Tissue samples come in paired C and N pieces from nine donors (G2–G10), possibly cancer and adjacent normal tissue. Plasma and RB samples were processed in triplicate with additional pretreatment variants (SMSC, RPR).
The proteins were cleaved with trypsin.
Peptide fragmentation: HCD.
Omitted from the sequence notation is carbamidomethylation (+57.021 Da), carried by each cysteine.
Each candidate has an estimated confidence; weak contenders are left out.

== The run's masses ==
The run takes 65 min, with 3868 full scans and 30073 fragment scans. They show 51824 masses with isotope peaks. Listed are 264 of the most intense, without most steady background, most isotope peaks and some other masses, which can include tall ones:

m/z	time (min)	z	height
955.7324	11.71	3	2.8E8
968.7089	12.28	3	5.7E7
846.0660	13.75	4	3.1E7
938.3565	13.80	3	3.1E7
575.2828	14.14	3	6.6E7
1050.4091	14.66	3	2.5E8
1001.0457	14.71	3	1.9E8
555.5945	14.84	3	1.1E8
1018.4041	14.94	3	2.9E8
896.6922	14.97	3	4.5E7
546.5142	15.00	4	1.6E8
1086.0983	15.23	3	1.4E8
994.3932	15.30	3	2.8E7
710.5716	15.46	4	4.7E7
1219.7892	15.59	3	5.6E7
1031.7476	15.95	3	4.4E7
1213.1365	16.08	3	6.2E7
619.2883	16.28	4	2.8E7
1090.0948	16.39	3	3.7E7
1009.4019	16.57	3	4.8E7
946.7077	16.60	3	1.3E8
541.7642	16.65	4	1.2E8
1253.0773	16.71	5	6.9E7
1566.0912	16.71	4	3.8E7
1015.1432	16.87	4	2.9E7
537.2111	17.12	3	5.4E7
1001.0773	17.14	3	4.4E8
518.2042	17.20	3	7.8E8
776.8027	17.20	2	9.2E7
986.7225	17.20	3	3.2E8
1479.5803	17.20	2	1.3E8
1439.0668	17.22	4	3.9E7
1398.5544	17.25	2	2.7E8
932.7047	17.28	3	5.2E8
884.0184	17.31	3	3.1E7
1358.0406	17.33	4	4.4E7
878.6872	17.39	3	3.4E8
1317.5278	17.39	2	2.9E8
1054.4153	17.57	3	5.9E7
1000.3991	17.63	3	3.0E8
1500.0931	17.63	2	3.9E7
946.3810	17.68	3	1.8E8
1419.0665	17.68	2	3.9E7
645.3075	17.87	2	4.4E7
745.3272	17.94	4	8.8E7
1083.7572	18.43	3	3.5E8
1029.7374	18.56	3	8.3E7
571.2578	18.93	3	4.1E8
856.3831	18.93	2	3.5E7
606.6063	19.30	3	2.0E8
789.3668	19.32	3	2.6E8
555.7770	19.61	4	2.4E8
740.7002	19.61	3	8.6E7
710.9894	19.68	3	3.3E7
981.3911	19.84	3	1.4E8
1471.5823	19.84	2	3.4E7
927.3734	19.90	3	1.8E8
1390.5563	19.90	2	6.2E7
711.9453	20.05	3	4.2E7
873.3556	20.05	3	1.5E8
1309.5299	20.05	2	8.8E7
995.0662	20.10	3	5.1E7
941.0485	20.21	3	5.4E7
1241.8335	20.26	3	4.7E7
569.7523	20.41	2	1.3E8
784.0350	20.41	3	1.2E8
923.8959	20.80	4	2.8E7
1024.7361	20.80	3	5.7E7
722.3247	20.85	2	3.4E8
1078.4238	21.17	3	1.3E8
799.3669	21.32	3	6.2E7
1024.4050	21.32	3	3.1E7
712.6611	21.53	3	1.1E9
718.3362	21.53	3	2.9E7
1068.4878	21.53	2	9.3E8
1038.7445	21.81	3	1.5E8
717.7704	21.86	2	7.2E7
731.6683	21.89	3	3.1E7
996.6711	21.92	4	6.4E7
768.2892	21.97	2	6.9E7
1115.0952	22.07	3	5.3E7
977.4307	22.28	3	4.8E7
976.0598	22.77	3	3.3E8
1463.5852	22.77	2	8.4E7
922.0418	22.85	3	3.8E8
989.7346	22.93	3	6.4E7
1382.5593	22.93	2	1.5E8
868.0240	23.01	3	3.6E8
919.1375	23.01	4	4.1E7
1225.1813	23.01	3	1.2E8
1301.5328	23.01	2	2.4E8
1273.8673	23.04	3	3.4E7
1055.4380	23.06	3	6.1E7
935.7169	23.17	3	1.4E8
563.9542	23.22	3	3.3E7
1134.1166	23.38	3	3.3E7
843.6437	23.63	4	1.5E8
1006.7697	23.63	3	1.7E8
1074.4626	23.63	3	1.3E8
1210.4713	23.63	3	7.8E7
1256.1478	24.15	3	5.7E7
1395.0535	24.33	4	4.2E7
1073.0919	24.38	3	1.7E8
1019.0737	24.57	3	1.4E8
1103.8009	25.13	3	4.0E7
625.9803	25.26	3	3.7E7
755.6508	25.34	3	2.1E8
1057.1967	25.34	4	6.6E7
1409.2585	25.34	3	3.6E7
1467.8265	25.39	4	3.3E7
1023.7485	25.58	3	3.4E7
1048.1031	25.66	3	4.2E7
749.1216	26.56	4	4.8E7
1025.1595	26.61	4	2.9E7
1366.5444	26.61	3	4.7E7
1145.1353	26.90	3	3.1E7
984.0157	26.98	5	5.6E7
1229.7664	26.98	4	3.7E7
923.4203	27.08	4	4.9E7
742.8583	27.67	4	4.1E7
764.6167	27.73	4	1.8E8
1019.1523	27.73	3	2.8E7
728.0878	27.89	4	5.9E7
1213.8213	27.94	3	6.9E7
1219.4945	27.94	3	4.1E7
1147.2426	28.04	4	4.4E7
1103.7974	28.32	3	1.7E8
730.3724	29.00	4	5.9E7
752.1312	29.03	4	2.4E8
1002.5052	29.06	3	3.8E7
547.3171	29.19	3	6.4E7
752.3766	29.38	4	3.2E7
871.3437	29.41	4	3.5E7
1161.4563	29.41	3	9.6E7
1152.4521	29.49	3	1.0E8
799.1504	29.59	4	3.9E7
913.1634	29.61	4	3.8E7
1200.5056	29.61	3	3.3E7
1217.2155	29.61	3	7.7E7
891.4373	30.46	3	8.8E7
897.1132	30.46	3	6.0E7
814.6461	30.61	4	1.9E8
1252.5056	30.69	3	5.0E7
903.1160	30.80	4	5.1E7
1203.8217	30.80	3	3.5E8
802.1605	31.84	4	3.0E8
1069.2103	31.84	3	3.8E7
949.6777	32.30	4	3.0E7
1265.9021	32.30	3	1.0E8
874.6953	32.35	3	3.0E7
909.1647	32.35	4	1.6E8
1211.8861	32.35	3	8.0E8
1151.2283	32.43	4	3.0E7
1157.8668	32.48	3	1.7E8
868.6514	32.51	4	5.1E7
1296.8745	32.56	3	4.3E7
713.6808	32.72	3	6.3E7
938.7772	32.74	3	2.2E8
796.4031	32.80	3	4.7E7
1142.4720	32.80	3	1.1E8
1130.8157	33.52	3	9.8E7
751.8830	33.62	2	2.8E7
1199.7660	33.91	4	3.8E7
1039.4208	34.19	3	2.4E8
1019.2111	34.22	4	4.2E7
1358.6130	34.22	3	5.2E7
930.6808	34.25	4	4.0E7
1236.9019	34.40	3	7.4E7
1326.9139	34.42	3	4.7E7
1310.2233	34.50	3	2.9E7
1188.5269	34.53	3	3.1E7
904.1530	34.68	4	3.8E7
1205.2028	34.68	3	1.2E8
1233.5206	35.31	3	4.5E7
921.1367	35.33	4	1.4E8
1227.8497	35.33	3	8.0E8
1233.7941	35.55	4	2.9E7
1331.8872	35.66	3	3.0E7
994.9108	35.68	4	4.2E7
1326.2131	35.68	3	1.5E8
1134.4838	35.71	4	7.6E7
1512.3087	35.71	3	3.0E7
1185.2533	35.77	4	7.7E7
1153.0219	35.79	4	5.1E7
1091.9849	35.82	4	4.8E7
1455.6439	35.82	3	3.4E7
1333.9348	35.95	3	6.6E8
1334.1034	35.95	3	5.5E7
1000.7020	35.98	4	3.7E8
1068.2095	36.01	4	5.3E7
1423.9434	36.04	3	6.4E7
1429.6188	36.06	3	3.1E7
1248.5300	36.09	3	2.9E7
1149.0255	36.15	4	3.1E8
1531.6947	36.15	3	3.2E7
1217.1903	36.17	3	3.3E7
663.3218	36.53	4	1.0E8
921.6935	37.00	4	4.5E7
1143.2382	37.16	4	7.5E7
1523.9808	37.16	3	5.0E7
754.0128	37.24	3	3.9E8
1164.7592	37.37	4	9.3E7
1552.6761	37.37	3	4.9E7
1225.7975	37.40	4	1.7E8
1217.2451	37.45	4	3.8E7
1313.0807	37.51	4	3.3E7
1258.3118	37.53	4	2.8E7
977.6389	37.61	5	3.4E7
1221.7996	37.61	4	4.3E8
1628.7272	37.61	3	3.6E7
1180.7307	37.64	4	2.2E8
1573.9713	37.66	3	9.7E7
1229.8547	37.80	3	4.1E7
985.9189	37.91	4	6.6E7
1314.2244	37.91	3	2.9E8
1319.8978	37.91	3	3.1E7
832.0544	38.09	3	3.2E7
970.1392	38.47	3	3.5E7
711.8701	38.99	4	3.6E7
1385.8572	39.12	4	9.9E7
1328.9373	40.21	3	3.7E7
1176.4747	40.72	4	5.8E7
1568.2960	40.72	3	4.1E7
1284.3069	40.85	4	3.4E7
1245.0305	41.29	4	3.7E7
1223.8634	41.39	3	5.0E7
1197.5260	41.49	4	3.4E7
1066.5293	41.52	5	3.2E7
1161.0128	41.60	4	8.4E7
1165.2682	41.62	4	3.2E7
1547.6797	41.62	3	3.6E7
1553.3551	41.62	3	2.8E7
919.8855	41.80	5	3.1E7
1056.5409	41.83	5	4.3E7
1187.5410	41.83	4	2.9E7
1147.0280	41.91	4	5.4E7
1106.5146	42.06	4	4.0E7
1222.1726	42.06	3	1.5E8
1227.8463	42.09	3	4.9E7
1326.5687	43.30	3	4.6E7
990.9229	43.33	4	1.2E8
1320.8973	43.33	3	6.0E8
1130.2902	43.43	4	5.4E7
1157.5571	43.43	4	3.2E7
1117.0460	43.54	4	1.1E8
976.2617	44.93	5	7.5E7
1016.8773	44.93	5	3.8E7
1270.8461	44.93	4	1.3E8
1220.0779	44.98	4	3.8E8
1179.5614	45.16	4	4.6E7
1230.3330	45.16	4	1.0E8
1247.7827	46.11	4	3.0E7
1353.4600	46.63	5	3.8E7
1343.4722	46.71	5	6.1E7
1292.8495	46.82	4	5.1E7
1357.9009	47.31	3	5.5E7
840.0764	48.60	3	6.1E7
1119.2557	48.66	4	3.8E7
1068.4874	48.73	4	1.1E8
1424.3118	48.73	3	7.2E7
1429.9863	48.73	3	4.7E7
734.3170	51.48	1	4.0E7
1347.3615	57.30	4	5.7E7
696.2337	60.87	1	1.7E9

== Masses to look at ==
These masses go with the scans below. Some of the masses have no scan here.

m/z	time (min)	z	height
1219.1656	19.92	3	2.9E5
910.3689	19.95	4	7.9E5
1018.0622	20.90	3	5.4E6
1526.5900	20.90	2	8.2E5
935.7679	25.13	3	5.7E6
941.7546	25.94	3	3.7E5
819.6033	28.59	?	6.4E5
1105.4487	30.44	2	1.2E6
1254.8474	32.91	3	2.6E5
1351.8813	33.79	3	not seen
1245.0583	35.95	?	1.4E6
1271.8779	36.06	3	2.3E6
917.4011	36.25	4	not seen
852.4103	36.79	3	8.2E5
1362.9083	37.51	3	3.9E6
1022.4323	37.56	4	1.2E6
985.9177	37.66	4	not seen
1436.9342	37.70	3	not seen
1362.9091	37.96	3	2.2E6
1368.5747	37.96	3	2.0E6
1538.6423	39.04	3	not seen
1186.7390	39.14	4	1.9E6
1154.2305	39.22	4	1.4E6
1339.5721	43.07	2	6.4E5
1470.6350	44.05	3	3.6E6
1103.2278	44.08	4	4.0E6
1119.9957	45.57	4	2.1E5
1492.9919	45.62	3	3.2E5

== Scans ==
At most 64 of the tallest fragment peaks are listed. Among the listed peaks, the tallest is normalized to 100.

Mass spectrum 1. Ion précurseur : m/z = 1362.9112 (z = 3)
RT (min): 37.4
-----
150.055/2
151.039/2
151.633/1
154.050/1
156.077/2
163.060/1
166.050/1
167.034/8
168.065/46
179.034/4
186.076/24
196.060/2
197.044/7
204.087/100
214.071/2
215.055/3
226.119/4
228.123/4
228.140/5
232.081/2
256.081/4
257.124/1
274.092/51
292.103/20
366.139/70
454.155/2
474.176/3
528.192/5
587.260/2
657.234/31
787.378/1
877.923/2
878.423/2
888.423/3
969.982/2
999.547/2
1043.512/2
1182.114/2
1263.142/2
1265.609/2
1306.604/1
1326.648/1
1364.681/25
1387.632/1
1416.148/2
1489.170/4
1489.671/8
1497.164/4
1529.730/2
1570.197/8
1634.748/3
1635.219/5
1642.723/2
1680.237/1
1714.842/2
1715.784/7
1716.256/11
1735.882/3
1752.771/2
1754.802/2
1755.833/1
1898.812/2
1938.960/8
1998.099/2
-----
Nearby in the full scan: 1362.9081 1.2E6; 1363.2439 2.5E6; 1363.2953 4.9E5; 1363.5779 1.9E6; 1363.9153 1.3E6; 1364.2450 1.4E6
Best candidate: ALPQPQN[Glycan:HexNAc4Hex5Fuc1NeuAc2]VTSLLGCTH
Estimated confidence: 90%
Fragment matches:
156.08,y1
257.12,y2
474.18,y4
587.26,y5
787.38,y7
888.42,y8
1326.65,y12
168.07,ox HexNAc-2H2O
186.08,ox HexNAc-H2O
204.09,ox HexNAc
274.09,ox NeuAc-H2O
292.10,ox NeuAc
366.14,ox HexHexNAc
528.19,ox Hex2HexNAc
657.23,ox HexHexNAcNeuAc
969.98,Y1^2
1735.88,Y0
1938.96,Y1
226.12,PQ internal

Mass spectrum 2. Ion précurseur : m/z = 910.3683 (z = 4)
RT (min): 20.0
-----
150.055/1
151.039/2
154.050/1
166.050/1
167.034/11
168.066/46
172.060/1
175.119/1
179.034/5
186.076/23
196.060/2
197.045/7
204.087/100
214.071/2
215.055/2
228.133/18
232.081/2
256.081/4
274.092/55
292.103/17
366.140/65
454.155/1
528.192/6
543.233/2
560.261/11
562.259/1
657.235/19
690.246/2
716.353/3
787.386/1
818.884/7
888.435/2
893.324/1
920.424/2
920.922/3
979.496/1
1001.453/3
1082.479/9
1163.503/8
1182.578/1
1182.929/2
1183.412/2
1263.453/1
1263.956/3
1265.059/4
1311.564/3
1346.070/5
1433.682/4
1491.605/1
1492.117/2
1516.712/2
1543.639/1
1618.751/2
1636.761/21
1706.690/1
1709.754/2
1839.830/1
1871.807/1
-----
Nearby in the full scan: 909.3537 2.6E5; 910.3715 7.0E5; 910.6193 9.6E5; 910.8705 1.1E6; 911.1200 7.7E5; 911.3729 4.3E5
Best candidate: GTAN[Glycan:HexNAc4Hex5NeuAc2]TTTAGVPCQR
Estimated confidence: 90%
Fragment matches:
175.12,y1
560.26,y4
716.35,y6
787.39,y7
888.44,y8
543.23,y4-17
168.07,ox HexNAc-2H2O
186.08,ox HexNAc-H2O
204.09,ox HexNAc
274.09,ox NeuAc-H2O
292.10,ox NeuAc
366.14,ox HexHexNAc
528.19,ox Hex2HexNAc
657.24,ox HexHexNAcNeuAc
818.88,Y1^2
920.42,Y2^2
1001.45,Y3^2
1082.48,Y4^2
1163.50,Y5^2
1433.68,Y0
1636.76,Y1
1839.83,Y2
228.13,AGV internal
920.92,Y2^2 isotope

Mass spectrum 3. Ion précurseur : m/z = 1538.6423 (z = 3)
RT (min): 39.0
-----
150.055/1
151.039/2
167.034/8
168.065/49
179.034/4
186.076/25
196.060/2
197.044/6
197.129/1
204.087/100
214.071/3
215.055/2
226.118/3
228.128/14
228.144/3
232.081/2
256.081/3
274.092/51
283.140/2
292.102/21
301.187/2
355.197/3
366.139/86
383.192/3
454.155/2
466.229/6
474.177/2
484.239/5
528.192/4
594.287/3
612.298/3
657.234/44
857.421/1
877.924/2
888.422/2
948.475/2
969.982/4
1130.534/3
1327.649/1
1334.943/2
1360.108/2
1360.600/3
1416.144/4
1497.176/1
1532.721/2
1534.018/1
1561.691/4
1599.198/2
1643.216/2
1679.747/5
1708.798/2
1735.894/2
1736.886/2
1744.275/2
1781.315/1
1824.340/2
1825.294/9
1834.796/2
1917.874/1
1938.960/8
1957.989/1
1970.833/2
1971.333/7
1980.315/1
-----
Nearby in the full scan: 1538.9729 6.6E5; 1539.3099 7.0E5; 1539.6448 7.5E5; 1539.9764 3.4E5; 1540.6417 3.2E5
Best candidate: none found

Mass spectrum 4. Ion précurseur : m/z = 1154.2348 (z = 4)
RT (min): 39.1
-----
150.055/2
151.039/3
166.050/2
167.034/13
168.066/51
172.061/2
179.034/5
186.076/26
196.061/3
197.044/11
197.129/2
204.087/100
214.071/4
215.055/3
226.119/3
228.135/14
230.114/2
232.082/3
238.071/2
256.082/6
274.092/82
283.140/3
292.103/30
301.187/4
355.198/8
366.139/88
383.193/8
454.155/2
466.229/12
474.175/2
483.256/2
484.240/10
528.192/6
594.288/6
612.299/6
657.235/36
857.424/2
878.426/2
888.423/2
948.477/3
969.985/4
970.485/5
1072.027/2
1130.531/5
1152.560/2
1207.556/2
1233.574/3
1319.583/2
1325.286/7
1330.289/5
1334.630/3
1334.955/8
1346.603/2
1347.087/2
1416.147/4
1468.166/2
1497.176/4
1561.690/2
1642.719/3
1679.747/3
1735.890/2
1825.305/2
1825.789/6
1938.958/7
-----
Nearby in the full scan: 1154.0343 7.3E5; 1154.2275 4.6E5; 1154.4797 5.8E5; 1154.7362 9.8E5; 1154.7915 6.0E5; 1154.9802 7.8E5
Best candidate: no reliable match

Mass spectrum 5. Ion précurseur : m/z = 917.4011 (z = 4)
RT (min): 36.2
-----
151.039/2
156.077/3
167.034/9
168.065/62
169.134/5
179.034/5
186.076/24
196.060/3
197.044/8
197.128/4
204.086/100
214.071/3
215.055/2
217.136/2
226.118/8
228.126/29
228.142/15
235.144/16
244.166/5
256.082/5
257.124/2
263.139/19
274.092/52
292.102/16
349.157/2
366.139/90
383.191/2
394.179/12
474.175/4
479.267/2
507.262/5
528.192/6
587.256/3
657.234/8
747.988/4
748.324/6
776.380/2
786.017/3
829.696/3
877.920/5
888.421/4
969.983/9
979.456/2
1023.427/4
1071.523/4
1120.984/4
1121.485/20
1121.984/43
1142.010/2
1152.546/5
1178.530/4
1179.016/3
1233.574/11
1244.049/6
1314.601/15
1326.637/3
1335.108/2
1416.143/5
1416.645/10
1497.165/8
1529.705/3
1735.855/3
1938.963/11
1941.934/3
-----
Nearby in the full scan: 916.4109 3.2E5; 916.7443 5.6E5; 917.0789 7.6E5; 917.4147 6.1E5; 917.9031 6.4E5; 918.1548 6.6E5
Best candidate: ALPQPQNVTSLLGCTH carrying about 1931 Da of N-glycan of unsettled composition
Estimated confidence: 90%
Fragment matches:
156.08,y1
257.12,y2
474.18,y4
587.26,y5
888.42,y8
1326.64,y12
776.38,y14^2
168.07,ox HexNAc-2H2O
186.08,ox HexNAc-H2O
204.09,ox HexNAc
366.14,ox HexHexNAc
528.19,ox Hex2HexNAc
969.98,Y1^2
1071.52,Y2^2
1152.55,Y3^2
1233.57,Y4^2
1314.60,Y5^2
1938.96,Y1
226.12,PQ internal

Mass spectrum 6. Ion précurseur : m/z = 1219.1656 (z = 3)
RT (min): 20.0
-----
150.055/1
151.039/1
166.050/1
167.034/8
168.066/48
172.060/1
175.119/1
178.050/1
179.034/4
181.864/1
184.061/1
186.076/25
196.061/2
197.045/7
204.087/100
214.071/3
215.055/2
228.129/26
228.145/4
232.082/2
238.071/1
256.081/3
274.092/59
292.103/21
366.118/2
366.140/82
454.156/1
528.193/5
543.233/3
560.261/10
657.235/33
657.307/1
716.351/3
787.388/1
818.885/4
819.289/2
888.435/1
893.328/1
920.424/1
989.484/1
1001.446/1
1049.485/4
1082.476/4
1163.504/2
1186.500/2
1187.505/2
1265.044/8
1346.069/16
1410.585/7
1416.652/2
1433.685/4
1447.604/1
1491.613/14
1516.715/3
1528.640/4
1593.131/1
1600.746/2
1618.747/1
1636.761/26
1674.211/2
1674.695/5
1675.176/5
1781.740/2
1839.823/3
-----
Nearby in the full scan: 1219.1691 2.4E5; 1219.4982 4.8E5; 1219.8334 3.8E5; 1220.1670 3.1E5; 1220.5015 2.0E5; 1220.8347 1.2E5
Best candidate: GTANTTTAGVPCQR plus an N-glycan near 2222 Da; its composition is open
Estimated confidence: 90%
Fragment matches:
175.12,y1
560.26,y4
716.35,y6
787.39,y7
888.44,y8
989.48,y9
543.23,y4-17
168.07,ox HexNAc-2H2O
186.08,ox HexNAc-H2O
204.09,ox HexNAc
274.09,ox NeuAc-H2O
292.10,ox NeuAc
366.14,ox HexHexNAc
528.19,ox Hex2HexNAc
657.24,ox HexHexNAcNeuAc
818.89,Y1^2
920.42,Y2^2
1001.45,Y3^2
1082.48,Y4^2
1163.50,Y5^2
1433.69,Y0
1636.76,Y1
1839.82,Y2

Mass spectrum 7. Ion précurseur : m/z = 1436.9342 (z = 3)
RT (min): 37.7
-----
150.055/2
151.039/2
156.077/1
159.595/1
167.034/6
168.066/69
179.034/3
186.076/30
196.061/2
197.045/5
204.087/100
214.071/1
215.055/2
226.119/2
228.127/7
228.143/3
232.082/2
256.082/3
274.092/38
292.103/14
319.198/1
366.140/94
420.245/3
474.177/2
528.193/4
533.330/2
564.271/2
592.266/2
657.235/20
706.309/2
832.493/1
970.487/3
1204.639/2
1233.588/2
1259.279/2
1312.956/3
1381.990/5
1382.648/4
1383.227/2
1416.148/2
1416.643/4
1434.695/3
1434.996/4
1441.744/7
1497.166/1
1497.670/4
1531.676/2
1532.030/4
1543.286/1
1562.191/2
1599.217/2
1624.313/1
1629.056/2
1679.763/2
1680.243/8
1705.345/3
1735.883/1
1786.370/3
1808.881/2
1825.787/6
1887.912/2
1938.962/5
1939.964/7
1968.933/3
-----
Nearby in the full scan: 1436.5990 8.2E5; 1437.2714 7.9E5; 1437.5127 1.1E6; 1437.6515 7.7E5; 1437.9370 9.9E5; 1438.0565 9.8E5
Best candidate: no reliable match

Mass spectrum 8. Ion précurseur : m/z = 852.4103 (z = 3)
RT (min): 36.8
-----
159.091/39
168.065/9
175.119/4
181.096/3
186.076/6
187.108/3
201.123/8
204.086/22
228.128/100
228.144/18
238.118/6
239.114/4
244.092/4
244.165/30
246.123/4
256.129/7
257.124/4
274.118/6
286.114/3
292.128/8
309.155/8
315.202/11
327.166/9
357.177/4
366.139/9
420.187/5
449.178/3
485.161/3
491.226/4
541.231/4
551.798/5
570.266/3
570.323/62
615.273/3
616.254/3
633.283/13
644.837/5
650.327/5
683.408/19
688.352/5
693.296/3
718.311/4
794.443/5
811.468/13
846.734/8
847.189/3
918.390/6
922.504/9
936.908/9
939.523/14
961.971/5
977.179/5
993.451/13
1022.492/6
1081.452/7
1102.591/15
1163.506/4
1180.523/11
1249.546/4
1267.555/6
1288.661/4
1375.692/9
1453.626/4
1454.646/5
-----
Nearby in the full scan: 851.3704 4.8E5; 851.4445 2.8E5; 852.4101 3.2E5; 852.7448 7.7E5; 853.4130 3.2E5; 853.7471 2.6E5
Best candidate: SGSSSNIGNNYVSWYQQLPGTAPK
Estimated confidence: 99%
Fragment matches:
244.17,y2
315.20,y3
570.32,y6
683.41,y7
811.47,y8
939.52,y9
1102.59,y10
551.80,y10^2
1288.66,y11
644.84,y11^2
1375.69,y12
688.35,y12^2
961.97,y17^2
633.28,b7
918.39,b10
1081.45,b11
1180.52,b12
1267.56,b13
1453.63,b14
794.44,y8-17
922.50,y9-17
615.27,b7-18
616.25,b7-17
1249.55,b13-18
846.73,precursor-17^3
187.11,VS internal
238.12,PGT-18 internal
246.12,SW-28 internal
256.13,PGT internal
257.12,QQ internal
274.12,SW internal
286.11,GNN internal
292.13,YQ internal
327.17,PGTA internal
420.19,YQQ internal
449.18,GNNY internal
491.23,NNYV internal
159.09,imm W

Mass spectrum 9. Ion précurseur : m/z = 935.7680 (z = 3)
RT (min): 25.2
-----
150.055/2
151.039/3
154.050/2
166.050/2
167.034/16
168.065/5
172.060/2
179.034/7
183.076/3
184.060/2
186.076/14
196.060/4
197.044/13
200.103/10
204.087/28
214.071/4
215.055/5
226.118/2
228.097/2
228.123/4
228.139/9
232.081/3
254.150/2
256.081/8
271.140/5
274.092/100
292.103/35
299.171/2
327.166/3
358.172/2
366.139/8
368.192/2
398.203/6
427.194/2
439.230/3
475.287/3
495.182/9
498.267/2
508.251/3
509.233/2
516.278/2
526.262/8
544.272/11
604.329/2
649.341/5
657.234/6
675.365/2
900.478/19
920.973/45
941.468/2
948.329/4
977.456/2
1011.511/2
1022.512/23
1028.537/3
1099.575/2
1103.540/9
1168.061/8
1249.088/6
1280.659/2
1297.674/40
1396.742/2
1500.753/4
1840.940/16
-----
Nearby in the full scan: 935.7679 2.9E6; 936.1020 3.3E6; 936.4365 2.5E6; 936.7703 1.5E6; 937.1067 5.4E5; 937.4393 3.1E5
Best candidate: unknown

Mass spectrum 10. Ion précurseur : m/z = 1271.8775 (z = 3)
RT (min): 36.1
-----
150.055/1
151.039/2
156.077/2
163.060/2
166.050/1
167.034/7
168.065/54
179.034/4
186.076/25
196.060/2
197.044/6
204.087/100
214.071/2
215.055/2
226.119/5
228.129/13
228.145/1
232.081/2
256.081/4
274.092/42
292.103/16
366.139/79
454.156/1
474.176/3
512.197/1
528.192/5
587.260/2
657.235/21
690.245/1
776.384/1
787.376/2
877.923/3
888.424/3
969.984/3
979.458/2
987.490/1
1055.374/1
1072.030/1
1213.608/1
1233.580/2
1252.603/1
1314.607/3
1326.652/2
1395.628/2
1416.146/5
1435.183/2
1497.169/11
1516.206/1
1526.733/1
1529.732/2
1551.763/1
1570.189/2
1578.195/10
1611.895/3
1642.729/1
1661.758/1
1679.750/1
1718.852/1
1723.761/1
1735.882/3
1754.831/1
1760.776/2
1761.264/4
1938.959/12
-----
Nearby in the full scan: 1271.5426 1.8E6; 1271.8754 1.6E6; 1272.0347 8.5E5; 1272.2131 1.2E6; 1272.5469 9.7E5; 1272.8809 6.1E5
Best candidate: ALPQPQNVTSLLGCTH with an N-glycan of about 2077 Da, composition not settled, taking the precursor as the M+1 isotope peak
Estimated confidence: 90%
Fragment matches:
156.08,y1
474.18,y4
587.26,y5
787.38,y7
888.42,y8
987.49,y9
1326.65,y12
1551.76,y14
776.38,y14^2
168.07,ox HexNAc-2H2O
186.08,ox HexNAc-H2O
204.09,ox HexNAc
366.14,ox HexHexNAc
512.20,ox HexHexNAcFuc
528.19,ox Hex2HexNAc
969.98,Y1^2
1233.58,Y4^2
1314.61,Y5^2
1735.88,Y0
1938.96,Y1
226.12,PQ internal

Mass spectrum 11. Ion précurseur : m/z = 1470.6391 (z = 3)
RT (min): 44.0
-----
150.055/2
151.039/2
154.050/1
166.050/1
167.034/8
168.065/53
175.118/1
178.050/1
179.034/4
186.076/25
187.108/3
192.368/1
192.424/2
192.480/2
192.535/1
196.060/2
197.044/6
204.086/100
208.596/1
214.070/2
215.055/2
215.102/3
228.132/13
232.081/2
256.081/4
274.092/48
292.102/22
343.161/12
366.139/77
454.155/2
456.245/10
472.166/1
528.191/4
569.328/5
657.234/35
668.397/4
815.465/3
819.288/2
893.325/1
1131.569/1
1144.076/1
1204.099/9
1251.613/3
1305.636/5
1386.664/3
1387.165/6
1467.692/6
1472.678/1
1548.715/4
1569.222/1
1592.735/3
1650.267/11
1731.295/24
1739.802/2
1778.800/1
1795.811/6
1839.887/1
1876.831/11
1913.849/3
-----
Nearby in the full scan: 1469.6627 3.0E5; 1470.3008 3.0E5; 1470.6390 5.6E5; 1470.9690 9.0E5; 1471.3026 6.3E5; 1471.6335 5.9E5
Best candidate: DVQIIVFPEDGIHGFN[Glycan:HexNAc4Hex5NeuAc2]FTR at M+1
Estimated confidence: 90%
Fragment matches:
175.12,y1
215.10,b2
343.16,b3
456.25,b4
569.33,b5
668.40,b6
815.47,b7
187.11,a2
168.07,ox HexNAc-2H2O
186.08,ox HexNAc-H2O
204.09,ox HexNAc
274.09,ox NeuAc-H2O
292.10,ox NeuAc
366.14,ox HexHexNAc
528.19,ox Hex2HexNAc
657.23,ox HexHexNAcNeuAc
1204.10,Y1^2
1305.64,Y2^2
1386.66,Y3^2
1467.69,Y4^2
1548.72,Y5^2
228.13,VQ internal
1387.17,Y3^2 isotope

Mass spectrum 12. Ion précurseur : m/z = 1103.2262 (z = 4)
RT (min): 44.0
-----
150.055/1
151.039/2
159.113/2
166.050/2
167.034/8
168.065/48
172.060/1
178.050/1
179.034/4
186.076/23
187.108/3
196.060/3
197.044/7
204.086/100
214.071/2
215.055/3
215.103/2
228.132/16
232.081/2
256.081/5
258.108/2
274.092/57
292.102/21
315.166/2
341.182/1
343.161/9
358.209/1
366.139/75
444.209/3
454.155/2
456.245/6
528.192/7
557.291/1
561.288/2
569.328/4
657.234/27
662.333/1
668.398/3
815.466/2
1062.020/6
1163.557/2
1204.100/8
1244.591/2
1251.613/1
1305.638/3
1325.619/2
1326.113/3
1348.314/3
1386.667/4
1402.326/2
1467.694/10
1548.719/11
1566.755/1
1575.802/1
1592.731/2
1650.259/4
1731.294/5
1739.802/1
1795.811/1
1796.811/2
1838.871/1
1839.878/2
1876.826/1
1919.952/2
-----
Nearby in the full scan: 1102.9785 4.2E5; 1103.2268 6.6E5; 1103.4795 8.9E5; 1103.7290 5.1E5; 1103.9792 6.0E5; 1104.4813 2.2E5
Best candidate: DVQIIVFPEDGIHGFN[Glycan:HexNAc4Hex5NeuAc2]FTR at M+1
Estimated confidence: 90%
Fragment matches:
1163.56,y10
215.10,b2
343.16,b3
456.25,b4
569.33,b5
668.40,b6
815.47,b7
187.11,a2
315.17,a3
168.07,ox HexNAc-2H2O
186.08,ox HexNAc-H2O
204.09,ox HexNAc
274.09,ox NeuAc-H2O
292.10,ox NeuAc
366.14,ox HexHexNAc
528.19,ox Hex2HexNAc
657.23,ox HexHexNAcNeuAc
1204.10,Y1^2
1305.64,Y2^2
1386.67,Y3^2
1467.69,Y4^2
1548.72,Y5^2
228.13,VQ internal

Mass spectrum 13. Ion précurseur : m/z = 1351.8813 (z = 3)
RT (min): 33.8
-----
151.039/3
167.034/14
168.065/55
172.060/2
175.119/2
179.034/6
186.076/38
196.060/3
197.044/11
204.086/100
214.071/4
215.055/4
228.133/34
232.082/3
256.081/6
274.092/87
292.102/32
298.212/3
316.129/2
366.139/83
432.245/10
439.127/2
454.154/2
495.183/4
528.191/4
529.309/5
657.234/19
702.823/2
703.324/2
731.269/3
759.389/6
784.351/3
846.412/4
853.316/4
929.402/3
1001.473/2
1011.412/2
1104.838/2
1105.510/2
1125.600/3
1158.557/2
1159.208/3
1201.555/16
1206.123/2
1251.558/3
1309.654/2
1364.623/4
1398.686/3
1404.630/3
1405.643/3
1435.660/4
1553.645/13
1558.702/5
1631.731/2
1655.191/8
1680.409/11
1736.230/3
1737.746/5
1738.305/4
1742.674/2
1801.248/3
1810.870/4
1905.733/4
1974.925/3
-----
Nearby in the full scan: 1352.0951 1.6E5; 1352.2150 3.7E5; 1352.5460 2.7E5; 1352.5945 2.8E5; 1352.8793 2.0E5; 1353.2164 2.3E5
Best candidate: no reliable match

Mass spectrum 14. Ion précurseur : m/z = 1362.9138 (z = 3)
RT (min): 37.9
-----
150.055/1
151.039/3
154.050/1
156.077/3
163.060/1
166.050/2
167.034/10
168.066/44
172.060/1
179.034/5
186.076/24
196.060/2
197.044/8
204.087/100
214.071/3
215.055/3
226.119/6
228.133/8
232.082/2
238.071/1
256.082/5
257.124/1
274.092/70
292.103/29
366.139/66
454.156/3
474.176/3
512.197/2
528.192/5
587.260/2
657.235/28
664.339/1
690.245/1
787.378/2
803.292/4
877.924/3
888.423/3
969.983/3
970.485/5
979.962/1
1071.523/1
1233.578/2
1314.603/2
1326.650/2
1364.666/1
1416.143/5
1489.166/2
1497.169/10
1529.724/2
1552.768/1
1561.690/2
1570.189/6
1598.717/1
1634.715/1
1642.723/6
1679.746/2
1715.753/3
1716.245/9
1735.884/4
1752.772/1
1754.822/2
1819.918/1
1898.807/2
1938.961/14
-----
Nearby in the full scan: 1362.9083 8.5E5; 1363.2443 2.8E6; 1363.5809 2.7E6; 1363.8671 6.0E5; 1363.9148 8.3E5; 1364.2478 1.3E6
Best candidate: ALPQPQN[Glycan:HexNAc4Hex5Fuc1NeuAc2]VTSLLGCTH
Estimated confidence: 90%
Fragment matches:
156.08,y1
257.12,y2
474.18,y4
587.26,y5
787.38,y7
888.42,y8
1326.65,y12
168.07,ox HexNAc-2H2O
186.08,ox HexNAc-H2O
204.09,ox HexNAc
274.09,ox NeuAc-H2O
292.10,ox NeuAc
366.14,ox HexHexNAc
512.20,ox HexHexNAcFuc
528.19,ox Hex2HexNAc
657.24,ox HexHexNAcNeuAc
969.98,Y1^2
1071.52,Y2^2
1233.58,Y4^2
1314.60,Y5^2
1735.88,Y0
1938.96,Y1
226.12,PQ internal
664.34,PQPQNV internal
970.49,Y1^2 isotope

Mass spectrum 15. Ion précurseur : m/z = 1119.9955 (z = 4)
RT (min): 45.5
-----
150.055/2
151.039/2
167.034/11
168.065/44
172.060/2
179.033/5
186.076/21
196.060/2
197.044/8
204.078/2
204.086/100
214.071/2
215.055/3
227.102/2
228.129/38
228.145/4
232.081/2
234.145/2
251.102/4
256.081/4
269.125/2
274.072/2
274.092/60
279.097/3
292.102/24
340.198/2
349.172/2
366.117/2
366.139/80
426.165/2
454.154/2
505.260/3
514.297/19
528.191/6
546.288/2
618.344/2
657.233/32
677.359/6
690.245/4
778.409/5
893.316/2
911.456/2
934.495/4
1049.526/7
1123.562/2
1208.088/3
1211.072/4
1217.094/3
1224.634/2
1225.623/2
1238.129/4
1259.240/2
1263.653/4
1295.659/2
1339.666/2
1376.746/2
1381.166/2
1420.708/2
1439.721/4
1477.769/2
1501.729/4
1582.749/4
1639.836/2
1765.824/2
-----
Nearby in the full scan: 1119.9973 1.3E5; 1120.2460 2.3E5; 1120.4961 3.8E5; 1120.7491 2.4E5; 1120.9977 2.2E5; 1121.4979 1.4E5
Best candidate: TAFITN[Glycan:HexNAc4Hex5NeuAc2]FTLTIDGVTYPGNVK
Estimated confidence: 90%
Fragment matches:
514.30,y5
677.36,y6
778.41,y7
934.50,y9
1049.53,y10
1263.65,y12
1376.75,y13
1477.77,y14
168.07,ox HexNAc-2H2O
186.08,ox HexNAc-H2O
204.09,ox HexNAc
274.09,ox NeuAc-H2O
292.10,ox NeuAc
366.14,ox HexHexNAc
528.19,ox Hex2HexNAc
657.23,ox HexHexNAcNeuAc
1238.13,Y1^2
1339.67,Y2^2
1420.71,Y3^2
1501.73,Y4^2
1582.75,Y5^2
269.13,PGN internal

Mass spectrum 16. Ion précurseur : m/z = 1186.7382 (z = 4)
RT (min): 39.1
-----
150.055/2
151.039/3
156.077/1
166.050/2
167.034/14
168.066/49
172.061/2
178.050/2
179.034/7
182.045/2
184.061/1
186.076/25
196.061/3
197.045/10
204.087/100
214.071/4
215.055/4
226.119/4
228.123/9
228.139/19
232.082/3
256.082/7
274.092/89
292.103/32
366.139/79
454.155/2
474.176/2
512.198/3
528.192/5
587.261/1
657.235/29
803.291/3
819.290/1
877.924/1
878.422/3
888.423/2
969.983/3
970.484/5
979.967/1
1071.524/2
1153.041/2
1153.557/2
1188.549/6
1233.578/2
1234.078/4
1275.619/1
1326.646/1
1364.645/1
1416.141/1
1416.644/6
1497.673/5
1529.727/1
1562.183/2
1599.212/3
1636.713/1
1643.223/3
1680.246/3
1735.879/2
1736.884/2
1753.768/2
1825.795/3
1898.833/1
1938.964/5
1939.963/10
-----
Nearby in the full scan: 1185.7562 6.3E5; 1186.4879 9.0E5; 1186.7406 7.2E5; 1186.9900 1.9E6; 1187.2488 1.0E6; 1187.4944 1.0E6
Best candidate: ALPQPQN[Glycan:HexNAc5Hex6Fuc1NeuAc3]VTSLLGCTH at M+1
Estimated confidence: 90%
Fragment matches:
156.08,y1
474.18,y4
587.26,y5
888.42,y8
1326.65,y12
168.07,ox HexNAc-2H2O
186.08,ox HexNAc-H2O
204.09,ox HexNAc
274.09,ox NeuAc-H2O
292.10,ox NeuAc
366.14,ox HexHexNAc
512.20,ox HexHexNAcFuc
528.19,ox Hex2HexNAc
657.24,ox HexHexNAcNeuAc
969.98,Y1^2
1071.52,Y2^2
1233.58,Y4^2
1735.88,Y0
1938.96,Y1
226.12,PQ internal
970.48,Y1^2 isotope
1234.08,Y4^2 isotope
1736.88,Y0 isotope
1939.96,Y1 isotope

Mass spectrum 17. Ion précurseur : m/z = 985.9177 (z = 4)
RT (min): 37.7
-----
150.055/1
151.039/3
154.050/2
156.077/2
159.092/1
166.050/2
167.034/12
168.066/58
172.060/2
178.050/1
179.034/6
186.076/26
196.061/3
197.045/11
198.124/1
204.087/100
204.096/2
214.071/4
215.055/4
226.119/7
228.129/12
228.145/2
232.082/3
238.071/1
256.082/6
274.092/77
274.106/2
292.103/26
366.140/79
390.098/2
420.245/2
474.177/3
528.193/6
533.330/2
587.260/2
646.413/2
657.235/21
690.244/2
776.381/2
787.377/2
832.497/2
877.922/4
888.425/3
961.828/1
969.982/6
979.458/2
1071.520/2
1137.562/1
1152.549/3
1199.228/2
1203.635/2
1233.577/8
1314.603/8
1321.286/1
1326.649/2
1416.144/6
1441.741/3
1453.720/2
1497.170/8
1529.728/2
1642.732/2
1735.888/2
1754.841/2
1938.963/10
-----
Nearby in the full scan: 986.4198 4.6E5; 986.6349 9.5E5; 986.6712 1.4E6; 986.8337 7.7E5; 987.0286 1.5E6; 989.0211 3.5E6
Best candidate: ALPQPQN[Glycan:HexNAc4Hex5NeuAc2]VTSLLGCTH
Estimated confidence: 90%
Fragment matches:
156.08,y1
474.18,y4
587.26,y5
787.38,y7
888.43,y8
1326.65,y12
776.38,y14^2
168.07,ox HexNAc-2H2O
186.08,ox HexNAc-H2O
204.09,ox HexNAc
274.09,ox NeuAc-H2O
292.10,ox NeuAc
366.14,ox HexHexNAc
528.19,ox Hex2HexNAc
657.24,ox HexHexNAcNeuAc
969.98,Y1^2
1071.52,Y2^2
1152.55,Y3^2
1233.58,Y4^2
1314.60,Y5^2
1735.89,Y0
1938.96,Y1
198.12,PQ-28 internal
226.12,PQ internal

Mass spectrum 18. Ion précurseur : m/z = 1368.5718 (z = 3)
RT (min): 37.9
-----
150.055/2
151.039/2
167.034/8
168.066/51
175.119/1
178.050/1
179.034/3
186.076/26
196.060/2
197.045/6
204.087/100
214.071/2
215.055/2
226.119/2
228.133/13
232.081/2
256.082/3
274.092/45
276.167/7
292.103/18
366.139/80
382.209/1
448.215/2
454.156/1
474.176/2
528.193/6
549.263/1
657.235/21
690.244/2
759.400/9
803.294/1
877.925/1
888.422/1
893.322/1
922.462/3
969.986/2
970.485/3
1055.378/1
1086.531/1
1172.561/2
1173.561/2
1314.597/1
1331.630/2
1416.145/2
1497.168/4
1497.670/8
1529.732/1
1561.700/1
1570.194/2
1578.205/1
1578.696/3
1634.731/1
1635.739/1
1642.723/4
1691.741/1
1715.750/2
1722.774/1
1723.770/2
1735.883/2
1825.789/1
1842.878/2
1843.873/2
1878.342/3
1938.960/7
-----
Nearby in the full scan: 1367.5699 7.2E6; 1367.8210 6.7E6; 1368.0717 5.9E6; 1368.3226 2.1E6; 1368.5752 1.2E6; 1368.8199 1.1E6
Best candidate: no peptide assigned

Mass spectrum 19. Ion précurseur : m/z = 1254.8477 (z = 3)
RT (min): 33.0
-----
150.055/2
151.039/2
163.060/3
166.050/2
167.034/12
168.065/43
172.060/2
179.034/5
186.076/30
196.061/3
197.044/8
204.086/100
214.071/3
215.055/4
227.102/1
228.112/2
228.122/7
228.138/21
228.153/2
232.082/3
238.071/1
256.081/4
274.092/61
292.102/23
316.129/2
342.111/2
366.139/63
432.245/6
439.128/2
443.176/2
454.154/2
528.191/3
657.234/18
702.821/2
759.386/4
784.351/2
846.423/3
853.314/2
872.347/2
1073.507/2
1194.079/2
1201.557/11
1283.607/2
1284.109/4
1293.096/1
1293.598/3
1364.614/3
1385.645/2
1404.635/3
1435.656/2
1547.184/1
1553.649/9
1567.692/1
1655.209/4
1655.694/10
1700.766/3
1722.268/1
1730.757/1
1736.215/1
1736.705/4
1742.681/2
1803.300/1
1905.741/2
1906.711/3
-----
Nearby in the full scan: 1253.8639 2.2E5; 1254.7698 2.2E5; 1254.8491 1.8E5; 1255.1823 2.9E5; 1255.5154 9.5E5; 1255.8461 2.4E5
Best candidate: no confident match

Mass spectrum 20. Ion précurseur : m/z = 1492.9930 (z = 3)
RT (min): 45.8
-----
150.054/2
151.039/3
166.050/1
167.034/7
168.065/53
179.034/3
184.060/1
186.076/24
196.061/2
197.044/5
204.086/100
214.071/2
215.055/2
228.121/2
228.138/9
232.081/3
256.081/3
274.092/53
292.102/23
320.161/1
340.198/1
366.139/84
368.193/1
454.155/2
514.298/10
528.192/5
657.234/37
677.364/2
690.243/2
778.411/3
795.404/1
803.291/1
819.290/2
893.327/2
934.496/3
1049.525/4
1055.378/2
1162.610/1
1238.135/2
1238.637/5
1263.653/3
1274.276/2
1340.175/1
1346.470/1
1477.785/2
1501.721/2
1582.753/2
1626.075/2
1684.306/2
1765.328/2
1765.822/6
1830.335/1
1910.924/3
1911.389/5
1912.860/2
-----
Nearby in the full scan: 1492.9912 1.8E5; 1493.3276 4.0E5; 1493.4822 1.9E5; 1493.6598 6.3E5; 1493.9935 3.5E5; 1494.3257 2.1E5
Best candidate: TAFITN[Glycan:HexNAc4Hex5NeuAc2]FTLTIDGVTYPGNVK
Estimated confidence: 90%
Fragment matches:
514.30,y5
677.36,y6
778.41,y7
934.50,y9
1049.53,y10
1162.61,y11
1263.65,y12
1477.79,y14
320.16,b3
795.40,b7
168.07,ox HexNAc-2H2O
186.08,ox HexNAc-H2O
204.09,ox HexNAc
274.09,ox NeuAc-H2O
292.10,ox NeuAc
366.14,ox HexHexNAc
528.19,ox Hex2HexNAc
657.23,ox HexHexNAcNeuAc
1238.14,Y1^2
1501.72,Y4^2
1582.75,Y5^2
368.19,PGNV internal
1238.64,Y1^2 isotope

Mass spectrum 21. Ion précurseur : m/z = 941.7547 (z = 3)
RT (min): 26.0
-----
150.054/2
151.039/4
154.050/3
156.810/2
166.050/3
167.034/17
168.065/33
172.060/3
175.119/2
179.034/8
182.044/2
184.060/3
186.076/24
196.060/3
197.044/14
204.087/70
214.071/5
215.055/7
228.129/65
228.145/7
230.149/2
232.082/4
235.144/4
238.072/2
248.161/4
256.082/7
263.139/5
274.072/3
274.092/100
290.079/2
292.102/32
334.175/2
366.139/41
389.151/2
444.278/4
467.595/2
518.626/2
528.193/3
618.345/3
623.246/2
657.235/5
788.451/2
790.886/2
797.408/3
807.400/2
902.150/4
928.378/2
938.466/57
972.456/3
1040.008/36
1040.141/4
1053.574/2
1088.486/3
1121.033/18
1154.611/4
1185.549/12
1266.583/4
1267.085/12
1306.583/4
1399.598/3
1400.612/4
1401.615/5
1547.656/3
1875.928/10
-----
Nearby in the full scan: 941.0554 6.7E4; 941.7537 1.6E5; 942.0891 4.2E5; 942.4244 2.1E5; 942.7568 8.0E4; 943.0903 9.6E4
Best candidate: VYACEVTHQGLSSPVTK with O-linked sugar of composition HexNAc1Hex1NeuAc2 (+947.323 Da); the site is not settled
Estimated confidence: 90%
Fragment matches:
248.16,y2
444.28,y4
618.35,y6
788.45,y8
1053.57,y10
1154.61,y11
807.40,y15^2
263.14,b2
334.18,b3
623.25,b5
1088.49,b9
230.15,y2-18
235.14,a2
168.07,ox HexNAc-2H2O
186.08,ox HexNAc-H2O
204.09,ox HexNAc
274.09,ox NeuAc-H2O
292.10,ox NeuAc
366.14,ox HexHexNAc
657.24,ox HexHexNAcNeuAc
938.47,Y0^2
1040.01,Y1^2
1875.93,Y0
290.08,CE internal
389.15,CEV internal

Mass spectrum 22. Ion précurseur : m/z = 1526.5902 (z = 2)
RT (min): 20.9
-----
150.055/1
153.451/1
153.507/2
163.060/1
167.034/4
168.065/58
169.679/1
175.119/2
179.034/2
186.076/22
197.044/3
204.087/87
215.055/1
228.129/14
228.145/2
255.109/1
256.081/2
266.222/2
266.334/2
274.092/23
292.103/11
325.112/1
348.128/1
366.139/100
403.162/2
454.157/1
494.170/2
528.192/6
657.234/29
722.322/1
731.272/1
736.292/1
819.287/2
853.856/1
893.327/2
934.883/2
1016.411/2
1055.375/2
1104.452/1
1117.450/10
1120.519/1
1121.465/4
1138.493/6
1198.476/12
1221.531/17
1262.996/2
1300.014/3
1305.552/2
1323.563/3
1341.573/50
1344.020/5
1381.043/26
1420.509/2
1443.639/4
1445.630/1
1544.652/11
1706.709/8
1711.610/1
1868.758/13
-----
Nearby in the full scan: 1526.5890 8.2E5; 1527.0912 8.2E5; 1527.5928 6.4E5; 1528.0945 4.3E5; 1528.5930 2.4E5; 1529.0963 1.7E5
Best candidate: FGCEIENN[Glycan:HexNAc4Hex5NeuAc1]R
Estimated confidence: 90%
Fragment matches:
175.12,y1
494.17,b4
736.29,b6
168.07,ox HexNAc-2H2O
186.08,ox HexNAc-H2O
204.09,ox HexNAc
274.09,ox NeuAc-H2O
292.10,ox NeuAc
366.14,ox HexHexNAc
528.19,ox Hex2HexNAc
657.23,ox HexHexNAcNeuAc
853.86,Y3^2
934.88,Y4^2
1138.49,Y0
1341.57,Y1
1544.65,Y2
1706.71,Y3
1868.76,Y4
403.16,CEI internal

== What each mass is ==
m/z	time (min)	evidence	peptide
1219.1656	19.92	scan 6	GTANTTTAGVPCQR, glycosylated (about 2222 Da of glycan, composition uncertain)
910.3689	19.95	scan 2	GTAN[Glycan:HexNAc4Hex5NeuAc2]TTTAGVPCQR
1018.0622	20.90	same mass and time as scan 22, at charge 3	FGCEIENN[Glycan:HexNAc4Hex5NeuAc1]R
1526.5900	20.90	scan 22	FGCEIENN[Glycan:HexNAc4Hex5NeuAc1]R
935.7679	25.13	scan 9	unknown
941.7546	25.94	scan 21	VYACEVTHQGLSSPVTK, carrying O-linked sugar of composition HexNAc1Hex1NeuAc2 (+947.323 Da) at an undetermined site
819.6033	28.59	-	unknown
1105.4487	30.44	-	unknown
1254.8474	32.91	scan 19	unknown
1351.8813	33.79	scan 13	unknown
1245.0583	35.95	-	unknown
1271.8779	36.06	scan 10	ALPQPQNVTSLLGCTH carrying about 2077 Da of N-glycan of unsettled composition, taking the precursor as the M+1 isotope peak
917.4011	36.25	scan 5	ALPQPQNVTSLLGCTH with an N-glycan of about 1931 Da, composition not settled
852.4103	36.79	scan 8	SGSSSNIGNNYVSWYQQLPGTAPK
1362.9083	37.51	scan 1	ALPQPQN[Glycan:HexNAc4Hex5Fuc1NeuAc2]VTSLLGCTH
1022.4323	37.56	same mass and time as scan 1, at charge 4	ALPQPQN[Glycan:HexNAc4Hex5Fuc1NeuAc2]VTSLLGCTH
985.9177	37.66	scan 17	ALPQPQN[Glycan:HexNAc4Hex5NeuAc2]VTSLLGCTH
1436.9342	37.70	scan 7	unknown
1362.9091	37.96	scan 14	ALPQPQN[Glycan:HexNAc4Hex5Fuc1NeuAc2]VTSLLGCTH
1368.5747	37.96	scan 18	unknown
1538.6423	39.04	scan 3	unknown
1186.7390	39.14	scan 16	ALPQPQN[Glycan:HexNAc5Hex6Fuc1NeuAc3]VTSLLGCTH at M+1
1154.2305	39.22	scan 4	unknown
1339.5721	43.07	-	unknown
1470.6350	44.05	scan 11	DVQIIVFPEDGIHGFN[Glycan:HexNAc4Hex5NeuAc2]FTR at M+1
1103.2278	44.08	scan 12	DVQIIVFPEDGIHGFN[Glycan:HexNAc4Hex5NeuAc2]FTR at M+1
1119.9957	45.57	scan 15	TAFITN[Glycan:HexNAc4Hex5NeuAc2]FTLTIDGVTYPGNVK
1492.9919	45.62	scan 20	TAFITN[Glycan:HexNAc4Hex5NeuAc2]FTLTIDGVTYPGNVK